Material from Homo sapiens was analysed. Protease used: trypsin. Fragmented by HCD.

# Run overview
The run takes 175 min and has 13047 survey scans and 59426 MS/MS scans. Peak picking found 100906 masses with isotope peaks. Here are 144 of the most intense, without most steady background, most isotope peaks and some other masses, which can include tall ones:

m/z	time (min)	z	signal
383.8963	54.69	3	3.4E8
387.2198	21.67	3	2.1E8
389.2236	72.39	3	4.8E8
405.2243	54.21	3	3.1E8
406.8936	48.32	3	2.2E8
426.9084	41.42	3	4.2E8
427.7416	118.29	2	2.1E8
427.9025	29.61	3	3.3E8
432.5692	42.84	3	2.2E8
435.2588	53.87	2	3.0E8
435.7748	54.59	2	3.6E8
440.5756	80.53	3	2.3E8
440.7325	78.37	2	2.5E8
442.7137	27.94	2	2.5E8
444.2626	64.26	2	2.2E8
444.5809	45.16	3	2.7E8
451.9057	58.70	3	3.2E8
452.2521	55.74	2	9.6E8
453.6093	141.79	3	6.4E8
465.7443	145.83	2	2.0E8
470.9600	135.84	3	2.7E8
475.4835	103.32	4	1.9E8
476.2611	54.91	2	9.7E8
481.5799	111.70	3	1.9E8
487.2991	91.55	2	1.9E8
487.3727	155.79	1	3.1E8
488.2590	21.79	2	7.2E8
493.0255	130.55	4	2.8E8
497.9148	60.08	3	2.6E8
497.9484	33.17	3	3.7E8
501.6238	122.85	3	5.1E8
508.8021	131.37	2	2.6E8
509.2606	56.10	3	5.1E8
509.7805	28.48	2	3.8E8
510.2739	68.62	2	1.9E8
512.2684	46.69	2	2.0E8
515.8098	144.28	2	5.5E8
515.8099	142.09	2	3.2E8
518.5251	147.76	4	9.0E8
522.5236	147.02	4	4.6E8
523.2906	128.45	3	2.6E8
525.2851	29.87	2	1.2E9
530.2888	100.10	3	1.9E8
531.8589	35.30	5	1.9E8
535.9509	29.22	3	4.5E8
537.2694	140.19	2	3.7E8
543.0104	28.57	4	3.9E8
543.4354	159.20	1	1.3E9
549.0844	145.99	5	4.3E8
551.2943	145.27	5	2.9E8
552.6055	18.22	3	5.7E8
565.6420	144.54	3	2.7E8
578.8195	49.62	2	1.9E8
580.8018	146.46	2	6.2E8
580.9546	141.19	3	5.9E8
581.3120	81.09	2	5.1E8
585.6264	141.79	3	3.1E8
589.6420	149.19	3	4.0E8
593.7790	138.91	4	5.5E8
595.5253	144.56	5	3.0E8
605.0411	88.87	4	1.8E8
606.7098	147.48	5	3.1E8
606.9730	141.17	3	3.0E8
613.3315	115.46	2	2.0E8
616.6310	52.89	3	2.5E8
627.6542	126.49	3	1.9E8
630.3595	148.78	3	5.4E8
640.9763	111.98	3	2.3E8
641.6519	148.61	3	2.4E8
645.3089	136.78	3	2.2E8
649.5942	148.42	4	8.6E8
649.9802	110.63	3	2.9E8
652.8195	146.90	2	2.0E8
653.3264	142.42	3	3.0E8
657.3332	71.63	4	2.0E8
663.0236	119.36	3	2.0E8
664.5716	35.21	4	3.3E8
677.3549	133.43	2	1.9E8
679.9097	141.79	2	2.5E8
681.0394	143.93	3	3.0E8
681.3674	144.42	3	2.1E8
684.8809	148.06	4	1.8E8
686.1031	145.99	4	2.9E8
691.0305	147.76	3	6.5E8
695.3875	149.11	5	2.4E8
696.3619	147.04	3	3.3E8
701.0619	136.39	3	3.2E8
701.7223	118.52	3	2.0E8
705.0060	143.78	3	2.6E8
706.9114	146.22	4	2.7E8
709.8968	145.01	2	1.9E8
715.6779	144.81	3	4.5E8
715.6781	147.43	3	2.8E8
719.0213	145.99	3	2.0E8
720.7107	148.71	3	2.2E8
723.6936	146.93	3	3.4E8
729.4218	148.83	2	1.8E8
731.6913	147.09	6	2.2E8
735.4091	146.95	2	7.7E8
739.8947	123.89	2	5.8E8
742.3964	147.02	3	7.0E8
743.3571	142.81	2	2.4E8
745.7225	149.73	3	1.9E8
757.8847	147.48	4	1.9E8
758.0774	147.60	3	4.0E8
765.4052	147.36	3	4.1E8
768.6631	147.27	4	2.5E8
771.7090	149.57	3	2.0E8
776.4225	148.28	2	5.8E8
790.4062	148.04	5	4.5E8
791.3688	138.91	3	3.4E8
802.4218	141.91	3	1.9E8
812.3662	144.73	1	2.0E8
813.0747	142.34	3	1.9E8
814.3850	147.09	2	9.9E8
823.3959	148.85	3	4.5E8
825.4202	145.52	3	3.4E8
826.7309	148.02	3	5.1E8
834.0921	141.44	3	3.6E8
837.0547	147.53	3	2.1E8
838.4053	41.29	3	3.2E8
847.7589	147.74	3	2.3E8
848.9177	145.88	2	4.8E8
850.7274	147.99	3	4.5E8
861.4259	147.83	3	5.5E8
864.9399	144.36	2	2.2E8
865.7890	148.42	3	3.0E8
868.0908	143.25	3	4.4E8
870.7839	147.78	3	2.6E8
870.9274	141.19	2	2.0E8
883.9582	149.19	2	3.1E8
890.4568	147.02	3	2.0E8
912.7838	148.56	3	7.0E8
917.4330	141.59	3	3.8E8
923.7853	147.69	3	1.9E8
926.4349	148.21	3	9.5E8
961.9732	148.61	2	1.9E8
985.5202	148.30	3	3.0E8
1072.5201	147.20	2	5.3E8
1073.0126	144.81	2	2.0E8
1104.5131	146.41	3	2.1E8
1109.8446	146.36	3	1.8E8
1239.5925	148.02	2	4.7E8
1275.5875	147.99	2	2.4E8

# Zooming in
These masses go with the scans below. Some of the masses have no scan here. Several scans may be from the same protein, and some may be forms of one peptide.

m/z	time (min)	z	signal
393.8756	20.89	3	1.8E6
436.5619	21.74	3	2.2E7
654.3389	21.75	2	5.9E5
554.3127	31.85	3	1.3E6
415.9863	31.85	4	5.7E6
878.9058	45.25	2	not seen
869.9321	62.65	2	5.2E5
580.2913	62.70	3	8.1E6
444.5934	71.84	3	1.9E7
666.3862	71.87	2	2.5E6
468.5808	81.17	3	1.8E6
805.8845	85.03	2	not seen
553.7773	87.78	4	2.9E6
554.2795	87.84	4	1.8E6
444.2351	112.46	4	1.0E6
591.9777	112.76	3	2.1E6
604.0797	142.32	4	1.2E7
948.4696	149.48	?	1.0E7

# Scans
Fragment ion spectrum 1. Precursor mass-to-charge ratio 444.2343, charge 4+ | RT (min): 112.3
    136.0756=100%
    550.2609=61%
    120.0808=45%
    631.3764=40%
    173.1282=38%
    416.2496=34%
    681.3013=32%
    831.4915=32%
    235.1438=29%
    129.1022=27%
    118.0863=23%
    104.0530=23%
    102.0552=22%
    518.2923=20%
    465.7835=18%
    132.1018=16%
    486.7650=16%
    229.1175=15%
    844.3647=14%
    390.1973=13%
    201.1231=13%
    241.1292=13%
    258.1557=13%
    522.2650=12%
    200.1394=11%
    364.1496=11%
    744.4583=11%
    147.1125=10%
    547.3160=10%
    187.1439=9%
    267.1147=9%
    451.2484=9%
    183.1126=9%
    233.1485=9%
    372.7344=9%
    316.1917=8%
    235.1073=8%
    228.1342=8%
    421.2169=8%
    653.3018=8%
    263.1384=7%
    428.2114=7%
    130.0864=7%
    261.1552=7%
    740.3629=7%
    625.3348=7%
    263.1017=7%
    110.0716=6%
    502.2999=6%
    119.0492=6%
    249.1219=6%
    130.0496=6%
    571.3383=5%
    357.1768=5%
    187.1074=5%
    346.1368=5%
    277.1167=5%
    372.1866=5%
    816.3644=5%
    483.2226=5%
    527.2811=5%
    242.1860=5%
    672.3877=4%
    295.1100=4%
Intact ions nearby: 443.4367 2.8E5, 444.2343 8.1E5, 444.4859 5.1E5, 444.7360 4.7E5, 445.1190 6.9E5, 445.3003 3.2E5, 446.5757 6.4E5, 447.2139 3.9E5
Best hit: TRYEMYVSILKEGGK (very strong, 99%)
What each peak is: y1 (147.1125), y3 (261.1552), y4 (390.1973), y5 (518.2923), y6 (631.3764), y6++ (316.1917), y7 (744.4583), y7++ (372.7344), y8 (831.4915), y8++ (416.2496), y9++ (465.7835), y10++ (547.3160), b2 (258.1557), b3 (421.2169), b4 (550.2609), b5 (681.3013), b6 (844.3647), y1-H2O (129.1022), y1-NH3 (130.0864), y2-NH3 (187.1074), y4-H2O (372.1866), b2-NH3 (241.1292), a4 (522.2650), a5 (653.3018), a6 (816.3644), internal SI-CO (173.1282), internal SI-H2O (183.1126), internal SI (201.1231), internal YV-CO (235.1438), internal LK (242.1860), internal YV (263.1384), internal MY-CO (267.1147), internal MY (295.1100), imm E (102.0552), imm M (104.0530), imm Y (136.0756)

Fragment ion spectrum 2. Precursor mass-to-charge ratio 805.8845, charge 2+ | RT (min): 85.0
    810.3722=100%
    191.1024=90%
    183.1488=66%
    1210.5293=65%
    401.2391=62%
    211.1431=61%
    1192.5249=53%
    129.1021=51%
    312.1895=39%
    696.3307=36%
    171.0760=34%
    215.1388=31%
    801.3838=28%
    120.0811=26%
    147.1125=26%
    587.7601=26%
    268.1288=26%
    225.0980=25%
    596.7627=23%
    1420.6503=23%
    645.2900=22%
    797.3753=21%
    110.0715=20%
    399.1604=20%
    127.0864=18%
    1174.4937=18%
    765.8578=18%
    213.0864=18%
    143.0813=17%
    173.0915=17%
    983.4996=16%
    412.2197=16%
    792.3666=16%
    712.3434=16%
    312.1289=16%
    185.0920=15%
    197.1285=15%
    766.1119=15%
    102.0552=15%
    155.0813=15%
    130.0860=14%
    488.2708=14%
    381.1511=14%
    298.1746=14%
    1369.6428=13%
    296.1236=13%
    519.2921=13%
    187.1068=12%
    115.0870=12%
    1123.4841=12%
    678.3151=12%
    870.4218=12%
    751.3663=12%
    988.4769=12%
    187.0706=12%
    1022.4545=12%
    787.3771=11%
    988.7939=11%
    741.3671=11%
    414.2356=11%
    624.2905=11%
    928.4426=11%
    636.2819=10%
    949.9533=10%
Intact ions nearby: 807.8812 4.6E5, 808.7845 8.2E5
Best hit: SHSSPSLNPDTSPITA (very strong, 99%)
What each peak is: y2 (191.1024), y4 (401.2391), y5 (488.2708), b2 (225.0980), b3 (312.1289), b4 (399.1604), b7 (696.3307), b8 (810.3722), b10 (1022.4545), b12 (1210.5293), y2-H2O (173.0915), y14-NH3 (1369.6428), b4-H2O (381.1511), b7-H2O (678.3151), b8-H2O (792.3666), b12-H2O (1192.5249), b12-H2O++ (596.7627), b13-H2O++ (645.2900), parent-NH3++ (797.3753), internal PI-CO (183.1488), internal SP (185.0920), internal IT-H2O (197.1285), internal PI (211.1431), internal PD (213.0864), internal IT (215.1388), internal PSL (298.1746), internal PIT (312.1895), internal PSLN (412.2197), imm H (110.0715)

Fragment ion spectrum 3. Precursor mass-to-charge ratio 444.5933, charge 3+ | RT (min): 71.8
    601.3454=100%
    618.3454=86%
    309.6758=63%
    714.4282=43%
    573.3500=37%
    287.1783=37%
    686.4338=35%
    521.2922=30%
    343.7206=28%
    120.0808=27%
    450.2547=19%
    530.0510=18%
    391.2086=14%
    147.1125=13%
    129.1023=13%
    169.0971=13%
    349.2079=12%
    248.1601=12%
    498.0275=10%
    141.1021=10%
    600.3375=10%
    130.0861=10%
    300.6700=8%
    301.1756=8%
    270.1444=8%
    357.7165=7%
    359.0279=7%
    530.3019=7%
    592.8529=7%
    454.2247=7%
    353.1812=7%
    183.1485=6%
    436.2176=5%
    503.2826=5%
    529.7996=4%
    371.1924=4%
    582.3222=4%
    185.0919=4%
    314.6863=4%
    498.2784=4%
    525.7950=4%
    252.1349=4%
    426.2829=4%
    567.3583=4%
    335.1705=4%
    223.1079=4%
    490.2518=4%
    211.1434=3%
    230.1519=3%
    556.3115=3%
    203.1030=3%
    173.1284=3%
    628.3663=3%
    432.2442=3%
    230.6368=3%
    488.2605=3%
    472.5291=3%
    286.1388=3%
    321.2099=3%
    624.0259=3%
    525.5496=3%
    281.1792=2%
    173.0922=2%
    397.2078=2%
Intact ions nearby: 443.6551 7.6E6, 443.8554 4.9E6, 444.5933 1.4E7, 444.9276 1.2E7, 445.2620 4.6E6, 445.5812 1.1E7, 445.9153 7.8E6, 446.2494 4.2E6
Best hit: FSRPLLPATTTK (very strong, 99%)
What each peak is: y1 (147.1125), y2 (248.1601), y3 (349.2079), y4 (450.2547), y5 (521.2922), y6 (618.3454), y6++ (309.6758), y11++ (592.8529), b3 (391.2086), b4 (488.2605), b5 (601.3454), b5++ (301.1756), b6 (714.4282), b6++ (357.7165), y1-H2O (129.1023), y1-NH3 (130.0861), y2-H2O (230.1519), y4-H2O (432.2442), y5-H2O (503.2826), y6-H2O (600.3375), y6-H2O++ (300.6700), a5 (573.3500), a6 (686.4338), internal PA-CO (141.1021), internal PA (169.0971), internal AT (173.0922), internal PL-CO (183.1485), internal TT-H2O (185.0919), internal TT (203.1030), internal PL (211.1434), internal PAT-H2O (252.1349), internal PAT (270.1444), internal PATT (371.1924), imm F (120.0808)

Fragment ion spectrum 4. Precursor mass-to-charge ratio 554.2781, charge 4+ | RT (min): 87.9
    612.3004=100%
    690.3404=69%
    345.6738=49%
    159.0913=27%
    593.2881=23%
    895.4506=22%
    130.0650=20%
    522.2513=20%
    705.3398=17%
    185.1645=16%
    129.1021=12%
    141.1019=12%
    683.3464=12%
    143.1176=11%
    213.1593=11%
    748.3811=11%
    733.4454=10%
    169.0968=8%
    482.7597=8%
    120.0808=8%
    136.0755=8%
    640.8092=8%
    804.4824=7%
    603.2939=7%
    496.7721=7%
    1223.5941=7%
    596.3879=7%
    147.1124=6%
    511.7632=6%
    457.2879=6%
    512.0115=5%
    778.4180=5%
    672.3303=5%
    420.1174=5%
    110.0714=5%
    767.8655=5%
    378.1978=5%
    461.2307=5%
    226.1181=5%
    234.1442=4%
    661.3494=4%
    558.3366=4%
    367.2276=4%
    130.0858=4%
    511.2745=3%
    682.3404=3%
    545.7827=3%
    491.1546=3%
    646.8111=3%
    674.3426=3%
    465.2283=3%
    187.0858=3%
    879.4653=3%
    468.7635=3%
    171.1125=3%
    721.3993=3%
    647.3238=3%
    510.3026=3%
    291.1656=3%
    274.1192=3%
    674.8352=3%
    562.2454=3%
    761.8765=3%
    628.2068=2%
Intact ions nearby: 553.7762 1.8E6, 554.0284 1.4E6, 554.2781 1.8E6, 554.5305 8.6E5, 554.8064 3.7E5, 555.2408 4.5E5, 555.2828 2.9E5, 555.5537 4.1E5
Best hit: LAARLAHAC[Carbamidomethyl]GSDWIPAGSSGSK as its M+2 isotope (very strong, 99%)
What each peak is: y1 (147.1124), y2 (234.1442), y3 (291.1656), y4 (378.1978), y5 (465.2283), y6 (522.2513), y7 (593.2881), y8 (690.3404), y8++ (345.6738), b6 (596.3879), b7 (733.4454), b7++ (367.2276), b8 (804.4824), b9++ (482.7597), b10++ (511.2745), b12 (1223.5941), b12++ (612.3004), b13++ (705.3398), b14++ (761.8765), y1-H2O (129.1021), y1-NH3 (130.0858), y8-H2O (672.3303), b11-H2O++ (545.7827), b12-H2O++ (603.2939), internal PA-CO (141.1019), internal PA (169.0968), internal PAG (226.1181), internal C[Carbamidomethyl]GSD (420.1174), imm H (110.0714), imm W (159.0913)

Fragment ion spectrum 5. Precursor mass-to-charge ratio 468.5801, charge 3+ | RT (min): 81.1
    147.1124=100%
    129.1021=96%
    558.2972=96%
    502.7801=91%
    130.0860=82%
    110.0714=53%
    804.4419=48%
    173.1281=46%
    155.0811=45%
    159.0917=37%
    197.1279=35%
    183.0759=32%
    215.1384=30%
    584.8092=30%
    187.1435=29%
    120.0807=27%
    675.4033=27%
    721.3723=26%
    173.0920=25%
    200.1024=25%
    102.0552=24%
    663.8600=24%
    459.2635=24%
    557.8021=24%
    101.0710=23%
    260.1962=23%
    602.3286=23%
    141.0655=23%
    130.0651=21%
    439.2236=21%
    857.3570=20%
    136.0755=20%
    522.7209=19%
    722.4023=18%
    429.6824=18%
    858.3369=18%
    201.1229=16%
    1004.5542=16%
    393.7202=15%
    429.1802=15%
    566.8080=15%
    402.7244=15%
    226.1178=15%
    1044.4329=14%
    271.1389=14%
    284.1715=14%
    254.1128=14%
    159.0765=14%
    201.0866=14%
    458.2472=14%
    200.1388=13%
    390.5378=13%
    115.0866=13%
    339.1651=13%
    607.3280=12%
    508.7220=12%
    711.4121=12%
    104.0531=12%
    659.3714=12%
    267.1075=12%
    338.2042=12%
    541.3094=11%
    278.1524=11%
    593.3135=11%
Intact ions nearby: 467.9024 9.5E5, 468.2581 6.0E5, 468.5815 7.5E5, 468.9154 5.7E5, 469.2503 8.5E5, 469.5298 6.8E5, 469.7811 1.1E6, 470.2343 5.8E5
Best hit: EAAQSIEQRLMK (very strong, 99%)
What each peak is: y1 (147.1124), y2 (278.1524), y5 (675.4033), y5++ (338.2042), y6 (804.4419), y6++ (402.7244), y7++ (459.2635), y8 (1004.5542), y8++ (502.7801), y9++ (566.8080), y10++ (602.3286), b2 (201.0866), y1-H2O (129.1021), y1-NH3 (130.0860), y6-H2O++ (393.7202), y9-H2O++ (557.8021), y9-NH3++ (558.2972), b2-H2O (183.0759), b3-H2O (254.1128), a1 (102.0552), a2 (173.0920), internal SI-CO (173.1281), internal AQ (200.1024), internal SI (201.1229), internal AAQ (271.1389), imm Q (101.0710), imm M (104.0531)

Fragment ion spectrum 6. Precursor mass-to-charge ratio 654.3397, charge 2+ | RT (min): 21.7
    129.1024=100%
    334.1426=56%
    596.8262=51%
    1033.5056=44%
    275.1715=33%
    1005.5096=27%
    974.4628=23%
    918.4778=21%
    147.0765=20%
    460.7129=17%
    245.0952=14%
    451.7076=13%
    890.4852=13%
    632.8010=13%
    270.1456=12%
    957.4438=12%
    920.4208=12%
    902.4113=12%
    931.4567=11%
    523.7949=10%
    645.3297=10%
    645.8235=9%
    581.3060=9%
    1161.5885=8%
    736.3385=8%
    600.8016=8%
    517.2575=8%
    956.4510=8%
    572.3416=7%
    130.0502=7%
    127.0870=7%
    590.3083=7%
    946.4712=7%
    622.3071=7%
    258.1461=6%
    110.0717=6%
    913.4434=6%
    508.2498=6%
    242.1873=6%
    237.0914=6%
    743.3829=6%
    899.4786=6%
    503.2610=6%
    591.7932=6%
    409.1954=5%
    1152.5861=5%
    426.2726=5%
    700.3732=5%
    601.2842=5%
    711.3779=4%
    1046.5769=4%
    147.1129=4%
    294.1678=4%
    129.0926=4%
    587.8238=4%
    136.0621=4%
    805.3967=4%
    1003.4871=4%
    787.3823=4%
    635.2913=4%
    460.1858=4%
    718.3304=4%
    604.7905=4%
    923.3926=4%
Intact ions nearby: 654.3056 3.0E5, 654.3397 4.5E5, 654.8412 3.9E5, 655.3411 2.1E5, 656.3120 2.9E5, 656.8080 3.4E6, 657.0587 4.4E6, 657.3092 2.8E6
Best hit: DHRPETPSIKQ (very strong, 99%)
What each peak is: y1 (147.0765), y2 (275.1715), y5 (572.3416), y8 (899.4786), y10++ (596.8262), b3 (409.1954), b5 (635.2913), b6 (736.3385), b8 (920.4208), b8++ (460.7129), b9 (1033.5056), b9++ (517.2575), b10++ (581.3060), y1-NH3 (130.0502), y2-NH3 (258.1461), y10-H2O++ (587.8238), b6-H2O (718.3304), b8-H2O (902.4113), b8-H2O++ (451.7076), b9-H2O++ (508.2498), a9 (1005.5096), parent-H2O++ (645.3297), parent-NH3++ (645.8235), internal IK (242.1873), internal HR (294.1678), internal PSIK (426.2726), imm H (110.0717)

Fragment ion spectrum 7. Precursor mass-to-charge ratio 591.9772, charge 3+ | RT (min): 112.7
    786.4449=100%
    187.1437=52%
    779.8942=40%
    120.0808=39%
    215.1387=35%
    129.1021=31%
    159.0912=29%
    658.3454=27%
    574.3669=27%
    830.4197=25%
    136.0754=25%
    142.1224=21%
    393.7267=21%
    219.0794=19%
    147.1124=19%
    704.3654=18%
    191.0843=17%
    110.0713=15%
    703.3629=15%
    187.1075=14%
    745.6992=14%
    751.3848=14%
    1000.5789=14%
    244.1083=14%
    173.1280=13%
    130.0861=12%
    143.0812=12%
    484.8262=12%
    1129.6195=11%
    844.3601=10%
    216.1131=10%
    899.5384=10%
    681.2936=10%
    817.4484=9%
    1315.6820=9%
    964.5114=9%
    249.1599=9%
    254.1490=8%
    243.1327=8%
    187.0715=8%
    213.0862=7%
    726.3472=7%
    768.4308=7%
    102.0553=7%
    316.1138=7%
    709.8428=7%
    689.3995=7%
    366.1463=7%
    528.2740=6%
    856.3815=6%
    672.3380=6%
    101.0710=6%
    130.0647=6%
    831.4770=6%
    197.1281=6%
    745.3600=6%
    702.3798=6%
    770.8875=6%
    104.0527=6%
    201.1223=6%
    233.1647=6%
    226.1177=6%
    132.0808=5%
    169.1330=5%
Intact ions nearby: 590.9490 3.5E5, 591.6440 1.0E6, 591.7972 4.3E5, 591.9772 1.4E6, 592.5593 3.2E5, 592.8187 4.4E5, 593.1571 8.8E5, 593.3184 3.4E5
Best hit: ITGWGEETLPDGRTLK as its M+1 isotope (strong, 90%)
What each peak is: y1 (147.1124), y5 (574.3669), y6 (689.3995), y7 (786.4449), y7++ (393.7267), y9 (1000.5789), y10 (1129.6195), y12 (1315.6820), y12++ (658.3454), y13++ (751.3848), y14++ (779.8942), y15++ (830.4197), b2 (215.1387), y1-H2O (129.1021), y1-NH3 (130.0861), y7-H2O (768.4308), y14-H2O++ (770.8875), b2-H2O (197.1281), b3-H2O (254.1490), b8-H2O (856.3815), a2 (187.1437), internal GE (187.0715), internal PD (213.0862), internal GW-CO (216.1131), internal GW (244.1083), internal GEE (316.1138), imm E (102.0553), imm W (159.0912)

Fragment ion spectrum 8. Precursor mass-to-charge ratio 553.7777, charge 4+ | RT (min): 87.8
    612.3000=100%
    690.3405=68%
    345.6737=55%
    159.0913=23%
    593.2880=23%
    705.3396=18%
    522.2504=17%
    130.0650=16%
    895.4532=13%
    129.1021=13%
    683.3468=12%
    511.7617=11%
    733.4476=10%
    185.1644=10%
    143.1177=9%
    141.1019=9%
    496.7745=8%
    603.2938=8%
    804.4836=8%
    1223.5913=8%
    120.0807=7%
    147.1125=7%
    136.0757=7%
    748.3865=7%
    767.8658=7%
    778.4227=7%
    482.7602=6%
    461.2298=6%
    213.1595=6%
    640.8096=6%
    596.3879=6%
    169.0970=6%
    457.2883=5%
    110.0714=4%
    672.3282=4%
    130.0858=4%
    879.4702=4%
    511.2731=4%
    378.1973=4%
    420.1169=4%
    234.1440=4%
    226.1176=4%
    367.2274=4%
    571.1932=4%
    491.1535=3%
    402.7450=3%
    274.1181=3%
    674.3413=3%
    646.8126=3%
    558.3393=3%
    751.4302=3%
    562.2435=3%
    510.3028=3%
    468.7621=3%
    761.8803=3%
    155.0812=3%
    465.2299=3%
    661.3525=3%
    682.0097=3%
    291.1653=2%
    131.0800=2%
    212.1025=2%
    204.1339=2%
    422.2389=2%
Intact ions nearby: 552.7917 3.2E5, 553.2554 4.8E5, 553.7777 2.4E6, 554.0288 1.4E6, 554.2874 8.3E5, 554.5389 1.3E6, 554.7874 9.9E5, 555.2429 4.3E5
Best hit: LAARLAHAC[Carbamidomethyl]GSDWIPAGSSGSK (very strong, 99%)
What each peak is: y1 (147.1125), y2 (234.1440), y3 (291.1653), y4 (378.1973), y5 (465.2299), y6 (522.2504), y7 (593.2880), y8 (690.3405), y8++ (345.6737), b6 (596.3879), b7 (733.4476), b7++ (367.2274), b8 (804.4836), b8++ (402.7450), b9++ (482.7602), b10++ (511.2731), b12 (1223.5913), b12++ (612.3000), b13++ (705.3396), b14++ (761.8803), y1-H2O (129.1021), y1-NH3 (130.0858), y8-H2O (672.3282), b12-H2O++ (603.2938), internal PA-CO (141.1019), internal PA (169.0970), internal PAG (226.1176), internal C[Carbamidomethyl]GSD (420.1169), imm H (110.0714), imm W (159.0913)

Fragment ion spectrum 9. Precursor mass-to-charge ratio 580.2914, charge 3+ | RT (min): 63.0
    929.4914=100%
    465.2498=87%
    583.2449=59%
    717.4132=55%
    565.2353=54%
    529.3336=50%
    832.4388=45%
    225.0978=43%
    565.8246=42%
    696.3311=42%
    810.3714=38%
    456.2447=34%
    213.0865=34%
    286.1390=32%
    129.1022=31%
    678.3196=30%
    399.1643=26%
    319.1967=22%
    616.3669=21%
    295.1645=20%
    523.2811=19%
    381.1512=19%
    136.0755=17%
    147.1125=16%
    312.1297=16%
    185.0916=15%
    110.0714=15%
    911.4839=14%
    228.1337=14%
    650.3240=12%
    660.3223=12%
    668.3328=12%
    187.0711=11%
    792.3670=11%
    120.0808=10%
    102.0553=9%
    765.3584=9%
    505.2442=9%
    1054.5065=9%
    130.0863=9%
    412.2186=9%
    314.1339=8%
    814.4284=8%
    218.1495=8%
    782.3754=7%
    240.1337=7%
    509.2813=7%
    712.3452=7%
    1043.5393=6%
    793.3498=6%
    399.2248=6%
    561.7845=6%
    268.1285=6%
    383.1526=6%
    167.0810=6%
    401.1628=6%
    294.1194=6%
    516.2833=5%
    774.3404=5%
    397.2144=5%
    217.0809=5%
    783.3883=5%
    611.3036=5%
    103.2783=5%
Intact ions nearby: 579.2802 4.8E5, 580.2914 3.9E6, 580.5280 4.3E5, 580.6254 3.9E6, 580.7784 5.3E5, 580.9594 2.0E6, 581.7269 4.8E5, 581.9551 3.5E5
Relative to scan 2, the neutral mass is about 128.10 Da heavier. The peaks in common include that scan's b2, b3, b4, b7 and b8. Moved by the same mass: that scan's y2 to 319.1967 (y3 here), y4 to 529.3336 (y5 here), y5 to 616.3669 (y6 here).
Best hit: SHSSPSLNPDTSPITAK (very strong, 99%)
What each peak is: y1 (147.1125), y2 (218.1495), y3 (319.1967), y5 (529.3336), y6 (616.3669), y7 (717.4132), y8 (832.4388), y9 (929.4914), y9++ (465.2498), y10 (1043.5393), b2 (225.0978), b3 (312.1297), b4 (399.1643), b6 (583.2449), b7 (696.3311), b8 (810.3714), y1-H2O (129.1022), y1-NH3 (130.0863), y8-H2O (814.4284), y9-H2O (911.4839), y9-H2O++ (456.2447), b3-H2O (294.1194), b4-H2O (381.1512), b6-H2O (565.2353), b7-H2O (678.3196), b8-H2O (792.3670), b8-NH3 (793.3498), a7 (668.3328), a8 (782.3754), internal SP-H2O (167.0810), internal SP (185.0916), internal PD (213.0865), internal DT (217.0809), internal LN (228.1337), internal TSP-H2O (268.1285), internal TSP (286.1390), internal PDT (314.1339), internal TSPI (399.2248), internal PDTS (401.1628), internal PSLN (412.2186), internal PDTSPI (611.3036), imm H (110.0714)

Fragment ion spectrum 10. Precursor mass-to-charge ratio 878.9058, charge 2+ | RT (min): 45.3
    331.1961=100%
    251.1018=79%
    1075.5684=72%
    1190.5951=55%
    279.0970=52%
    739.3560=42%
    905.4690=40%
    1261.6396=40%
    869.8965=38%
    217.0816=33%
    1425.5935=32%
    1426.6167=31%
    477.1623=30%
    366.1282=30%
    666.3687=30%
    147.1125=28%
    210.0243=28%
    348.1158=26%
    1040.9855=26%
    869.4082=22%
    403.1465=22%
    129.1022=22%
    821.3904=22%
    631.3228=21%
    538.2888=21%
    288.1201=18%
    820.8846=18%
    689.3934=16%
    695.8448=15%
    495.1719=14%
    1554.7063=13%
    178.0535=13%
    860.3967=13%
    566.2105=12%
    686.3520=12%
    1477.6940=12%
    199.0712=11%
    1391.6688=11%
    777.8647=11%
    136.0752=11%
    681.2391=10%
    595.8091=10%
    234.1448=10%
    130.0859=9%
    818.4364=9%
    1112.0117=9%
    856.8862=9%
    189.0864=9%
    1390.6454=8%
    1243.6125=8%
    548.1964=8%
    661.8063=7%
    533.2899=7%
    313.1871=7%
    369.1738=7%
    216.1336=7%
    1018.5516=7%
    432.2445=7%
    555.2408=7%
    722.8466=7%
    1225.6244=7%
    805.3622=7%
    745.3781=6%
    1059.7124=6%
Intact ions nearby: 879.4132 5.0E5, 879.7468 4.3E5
Best hit: no confident match
Part of the spectrum fits: DYSEADGLSERTTPSK, 2+, precursor 878.40. Ions: y1 (147.1125), y2 (234.1448), b2 (279.0970), y3 (331.1961), b3 (366.1282), y4 (432.2445), b4 (495.1719), y5 (533.2899), b5 (566.2105), b6 (681.2391), y6 (689.3934), y7 (818.4364), y8 (905.4690), y9 (1018.5516), y10 (1075.5684), y11 (1190.5951), y12 (1261.6396)

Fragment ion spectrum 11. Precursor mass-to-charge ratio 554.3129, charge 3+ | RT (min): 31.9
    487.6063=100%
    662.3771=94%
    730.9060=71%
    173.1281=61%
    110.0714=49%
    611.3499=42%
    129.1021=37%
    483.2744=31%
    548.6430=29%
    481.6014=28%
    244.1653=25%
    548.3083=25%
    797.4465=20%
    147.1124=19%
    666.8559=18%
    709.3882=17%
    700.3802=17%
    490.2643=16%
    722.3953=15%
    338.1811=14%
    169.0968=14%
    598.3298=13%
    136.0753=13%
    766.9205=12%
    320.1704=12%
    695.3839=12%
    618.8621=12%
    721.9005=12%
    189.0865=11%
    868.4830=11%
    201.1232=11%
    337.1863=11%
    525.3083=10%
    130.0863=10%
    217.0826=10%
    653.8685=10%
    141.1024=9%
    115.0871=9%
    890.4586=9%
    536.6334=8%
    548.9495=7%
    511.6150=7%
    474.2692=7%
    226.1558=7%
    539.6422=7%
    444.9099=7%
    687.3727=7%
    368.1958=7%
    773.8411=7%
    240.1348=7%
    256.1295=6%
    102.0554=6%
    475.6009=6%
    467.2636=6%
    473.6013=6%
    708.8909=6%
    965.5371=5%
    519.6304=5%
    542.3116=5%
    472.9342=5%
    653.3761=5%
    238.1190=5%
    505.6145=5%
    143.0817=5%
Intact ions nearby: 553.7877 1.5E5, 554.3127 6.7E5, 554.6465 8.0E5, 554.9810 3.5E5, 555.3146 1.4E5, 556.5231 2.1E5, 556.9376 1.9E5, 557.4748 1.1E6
Best hit: SLHSIIRHRESTPK (strong, 85%)
What each peak is: y1 (147.1124), y2 (244.1653), y10++ (618.8621), y11++ (662.3771), y12++ (730.9060), y12+++ (487.6063), b2 (201.1232), b3 (338.1811), b12++ (709.3882), y1-H2O (129.1021), y1-NH3 (130.0863), y2-H2O (226.1558), y11-H2O++ (653.3761), y11-NH3++ (653.8685), y12-H2O++ (721.9005), y12-NH3++ (722.3953), b3-H2O (320.1704), b9-NH3++ (542.3116), b12-H2O++ (700.3802), a2 (173.1281), parent-H2O+++ (548.3083), internal ST (189.0865), internal ES (217.0826), imm E (102.0554), imm H (110.0714), parent-H2O+++ isotope (548.6430)

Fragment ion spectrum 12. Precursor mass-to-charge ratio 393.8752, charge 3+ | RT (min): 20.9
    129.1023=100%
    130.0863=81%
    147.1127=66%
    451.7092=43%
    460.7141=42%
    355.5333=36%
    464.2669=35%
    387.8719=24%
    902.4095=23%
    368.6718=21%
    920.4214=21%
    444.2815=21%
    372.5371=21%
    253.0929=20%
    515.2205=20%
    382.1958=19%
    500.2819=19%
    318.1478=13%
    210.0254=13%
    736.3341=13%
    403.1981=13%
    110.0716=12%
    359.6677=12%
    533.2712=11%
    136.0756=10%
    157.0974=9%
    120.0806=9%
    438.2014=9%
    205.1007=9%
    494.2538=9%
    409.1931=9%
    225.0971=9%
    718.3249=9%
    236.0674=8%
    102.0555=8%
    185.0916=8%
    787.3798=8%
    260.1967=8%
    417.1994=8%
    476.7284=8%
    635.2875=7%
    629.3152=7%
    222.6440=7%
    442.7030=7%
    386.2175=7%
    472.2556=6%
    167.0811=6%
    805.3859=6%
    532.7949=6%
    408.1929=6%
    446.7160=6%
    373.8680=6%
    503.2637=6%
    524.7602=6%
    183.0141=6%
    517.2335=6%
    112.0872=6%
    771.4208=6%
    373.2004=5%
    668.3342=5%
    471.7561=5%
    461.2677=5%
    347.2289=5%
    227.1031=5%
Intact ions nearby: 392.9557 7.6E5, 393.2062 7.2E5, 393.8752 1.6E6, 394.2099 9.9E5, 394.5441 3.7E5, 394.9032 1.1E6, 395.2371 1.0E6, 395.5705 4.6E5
Against scan 6, the neutral mass is about 128.06 Da lighter. The peaks in common include scan 6's b3, b5, b6, b8 and b8++. Shifted by that mass, divided by the ion's charge: that scan's y2 to 147.1127 (y1 here), y5 to 444.2815 (y4 here), y8 to 771.4208 (y7 here), y10++ to 532.7949 (y9++ here).
Best hit: DHRPETPSIK (very strong, 99%)
What each peak is: y1 (147.1127), y2 (260.1967), y3 (347.2289), y4 (444.2815), y4++ (222.6440), y7 (771.4208), y7++ (386.2175), y8++ (464.2669), y9++ (532.7949), y9+++ (355.5333), b2 (253.0929), b3 (409.1931), b3++ (205.1007), b5 (635.2875), b5++ (318.1478), b6 (736.3341), b6++ (368.6718), b7++ (417.1994), b8 (920.4214), b8++ (460.7141), y1-H2O (129.1023), y1-NH3 (130.0863), b6-H2O (718.3249), b6-H2O++ (359.6677), b7-H2O++ (408.1929), b8-H2O (902.4095), b8-H2O++ (451.7092), a2 (225.0971), parent-H2O+++ (387.8719), internal PS-CO (157.0974), internal PS-H2O (167.0811), internal PS (185.0916), internal PE (227.1031), imm E (102.0555), imm H (110.0716), imm R-NH3 (112.0872)

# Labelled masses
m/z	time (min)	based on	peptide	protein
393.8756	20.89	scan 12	DHRPETPSIK	PSD3
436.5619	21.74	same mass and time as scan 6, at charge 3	DHRPETPSIKQ	PSD3
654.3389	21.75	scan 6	DHRPETPSIKQ	PSD3
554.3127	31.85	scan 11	SLHSIIRHRESTPK	TTLL12
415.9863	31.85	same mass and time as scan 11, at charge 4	SLHSIIRHRESTPK	TTLL12
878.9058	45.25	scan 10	unlabelled	-
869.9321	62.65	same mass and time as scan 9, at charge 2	SHSSPSLNPDTSPITAK	PSD3
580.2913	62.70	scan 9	SHSSPSLNPDTSPITAK	PSD3
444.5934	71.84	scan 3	FSRPLLPATTTK	PSD3
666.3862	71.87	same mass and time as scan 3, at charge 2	FSRPLLPATTTK	PSD3
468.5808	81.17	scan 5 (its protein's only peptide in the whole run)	EAAQSIEQRLMK	DENND5B (rests on one peptide)
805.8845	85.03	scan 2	SHSSPSLNPDTSPITA	PSD3
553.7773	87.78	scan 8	LAARLAHAC[Carbamidomethyl]GSDWIPAGSSGSK	NCDN
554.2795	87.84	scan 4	LAARLAHAC[Carbamidomethyl]GSDWIPAGSSGSK as its M+2 isotope	NCDN
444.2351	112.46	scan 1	TRYEMYVSILKEGGK	PSD3
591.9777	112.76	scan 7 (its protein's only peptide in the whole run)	ITGWGEETLPDGRTLK as its M+1 isotope	TINAGL1 (rests on one peptide)
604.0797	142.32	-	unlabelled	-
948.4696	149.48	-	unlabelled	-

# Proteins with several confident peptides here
- Scans 1, 2, 3, 6, 9 and 12: 6 peptides of PH and SEC7 domain-containing protein 3 (PSD3, Q9NYI0). These scans cover residues 915-926, 979-993, 1009-1025 and 1035-1045 of its 1048 residues.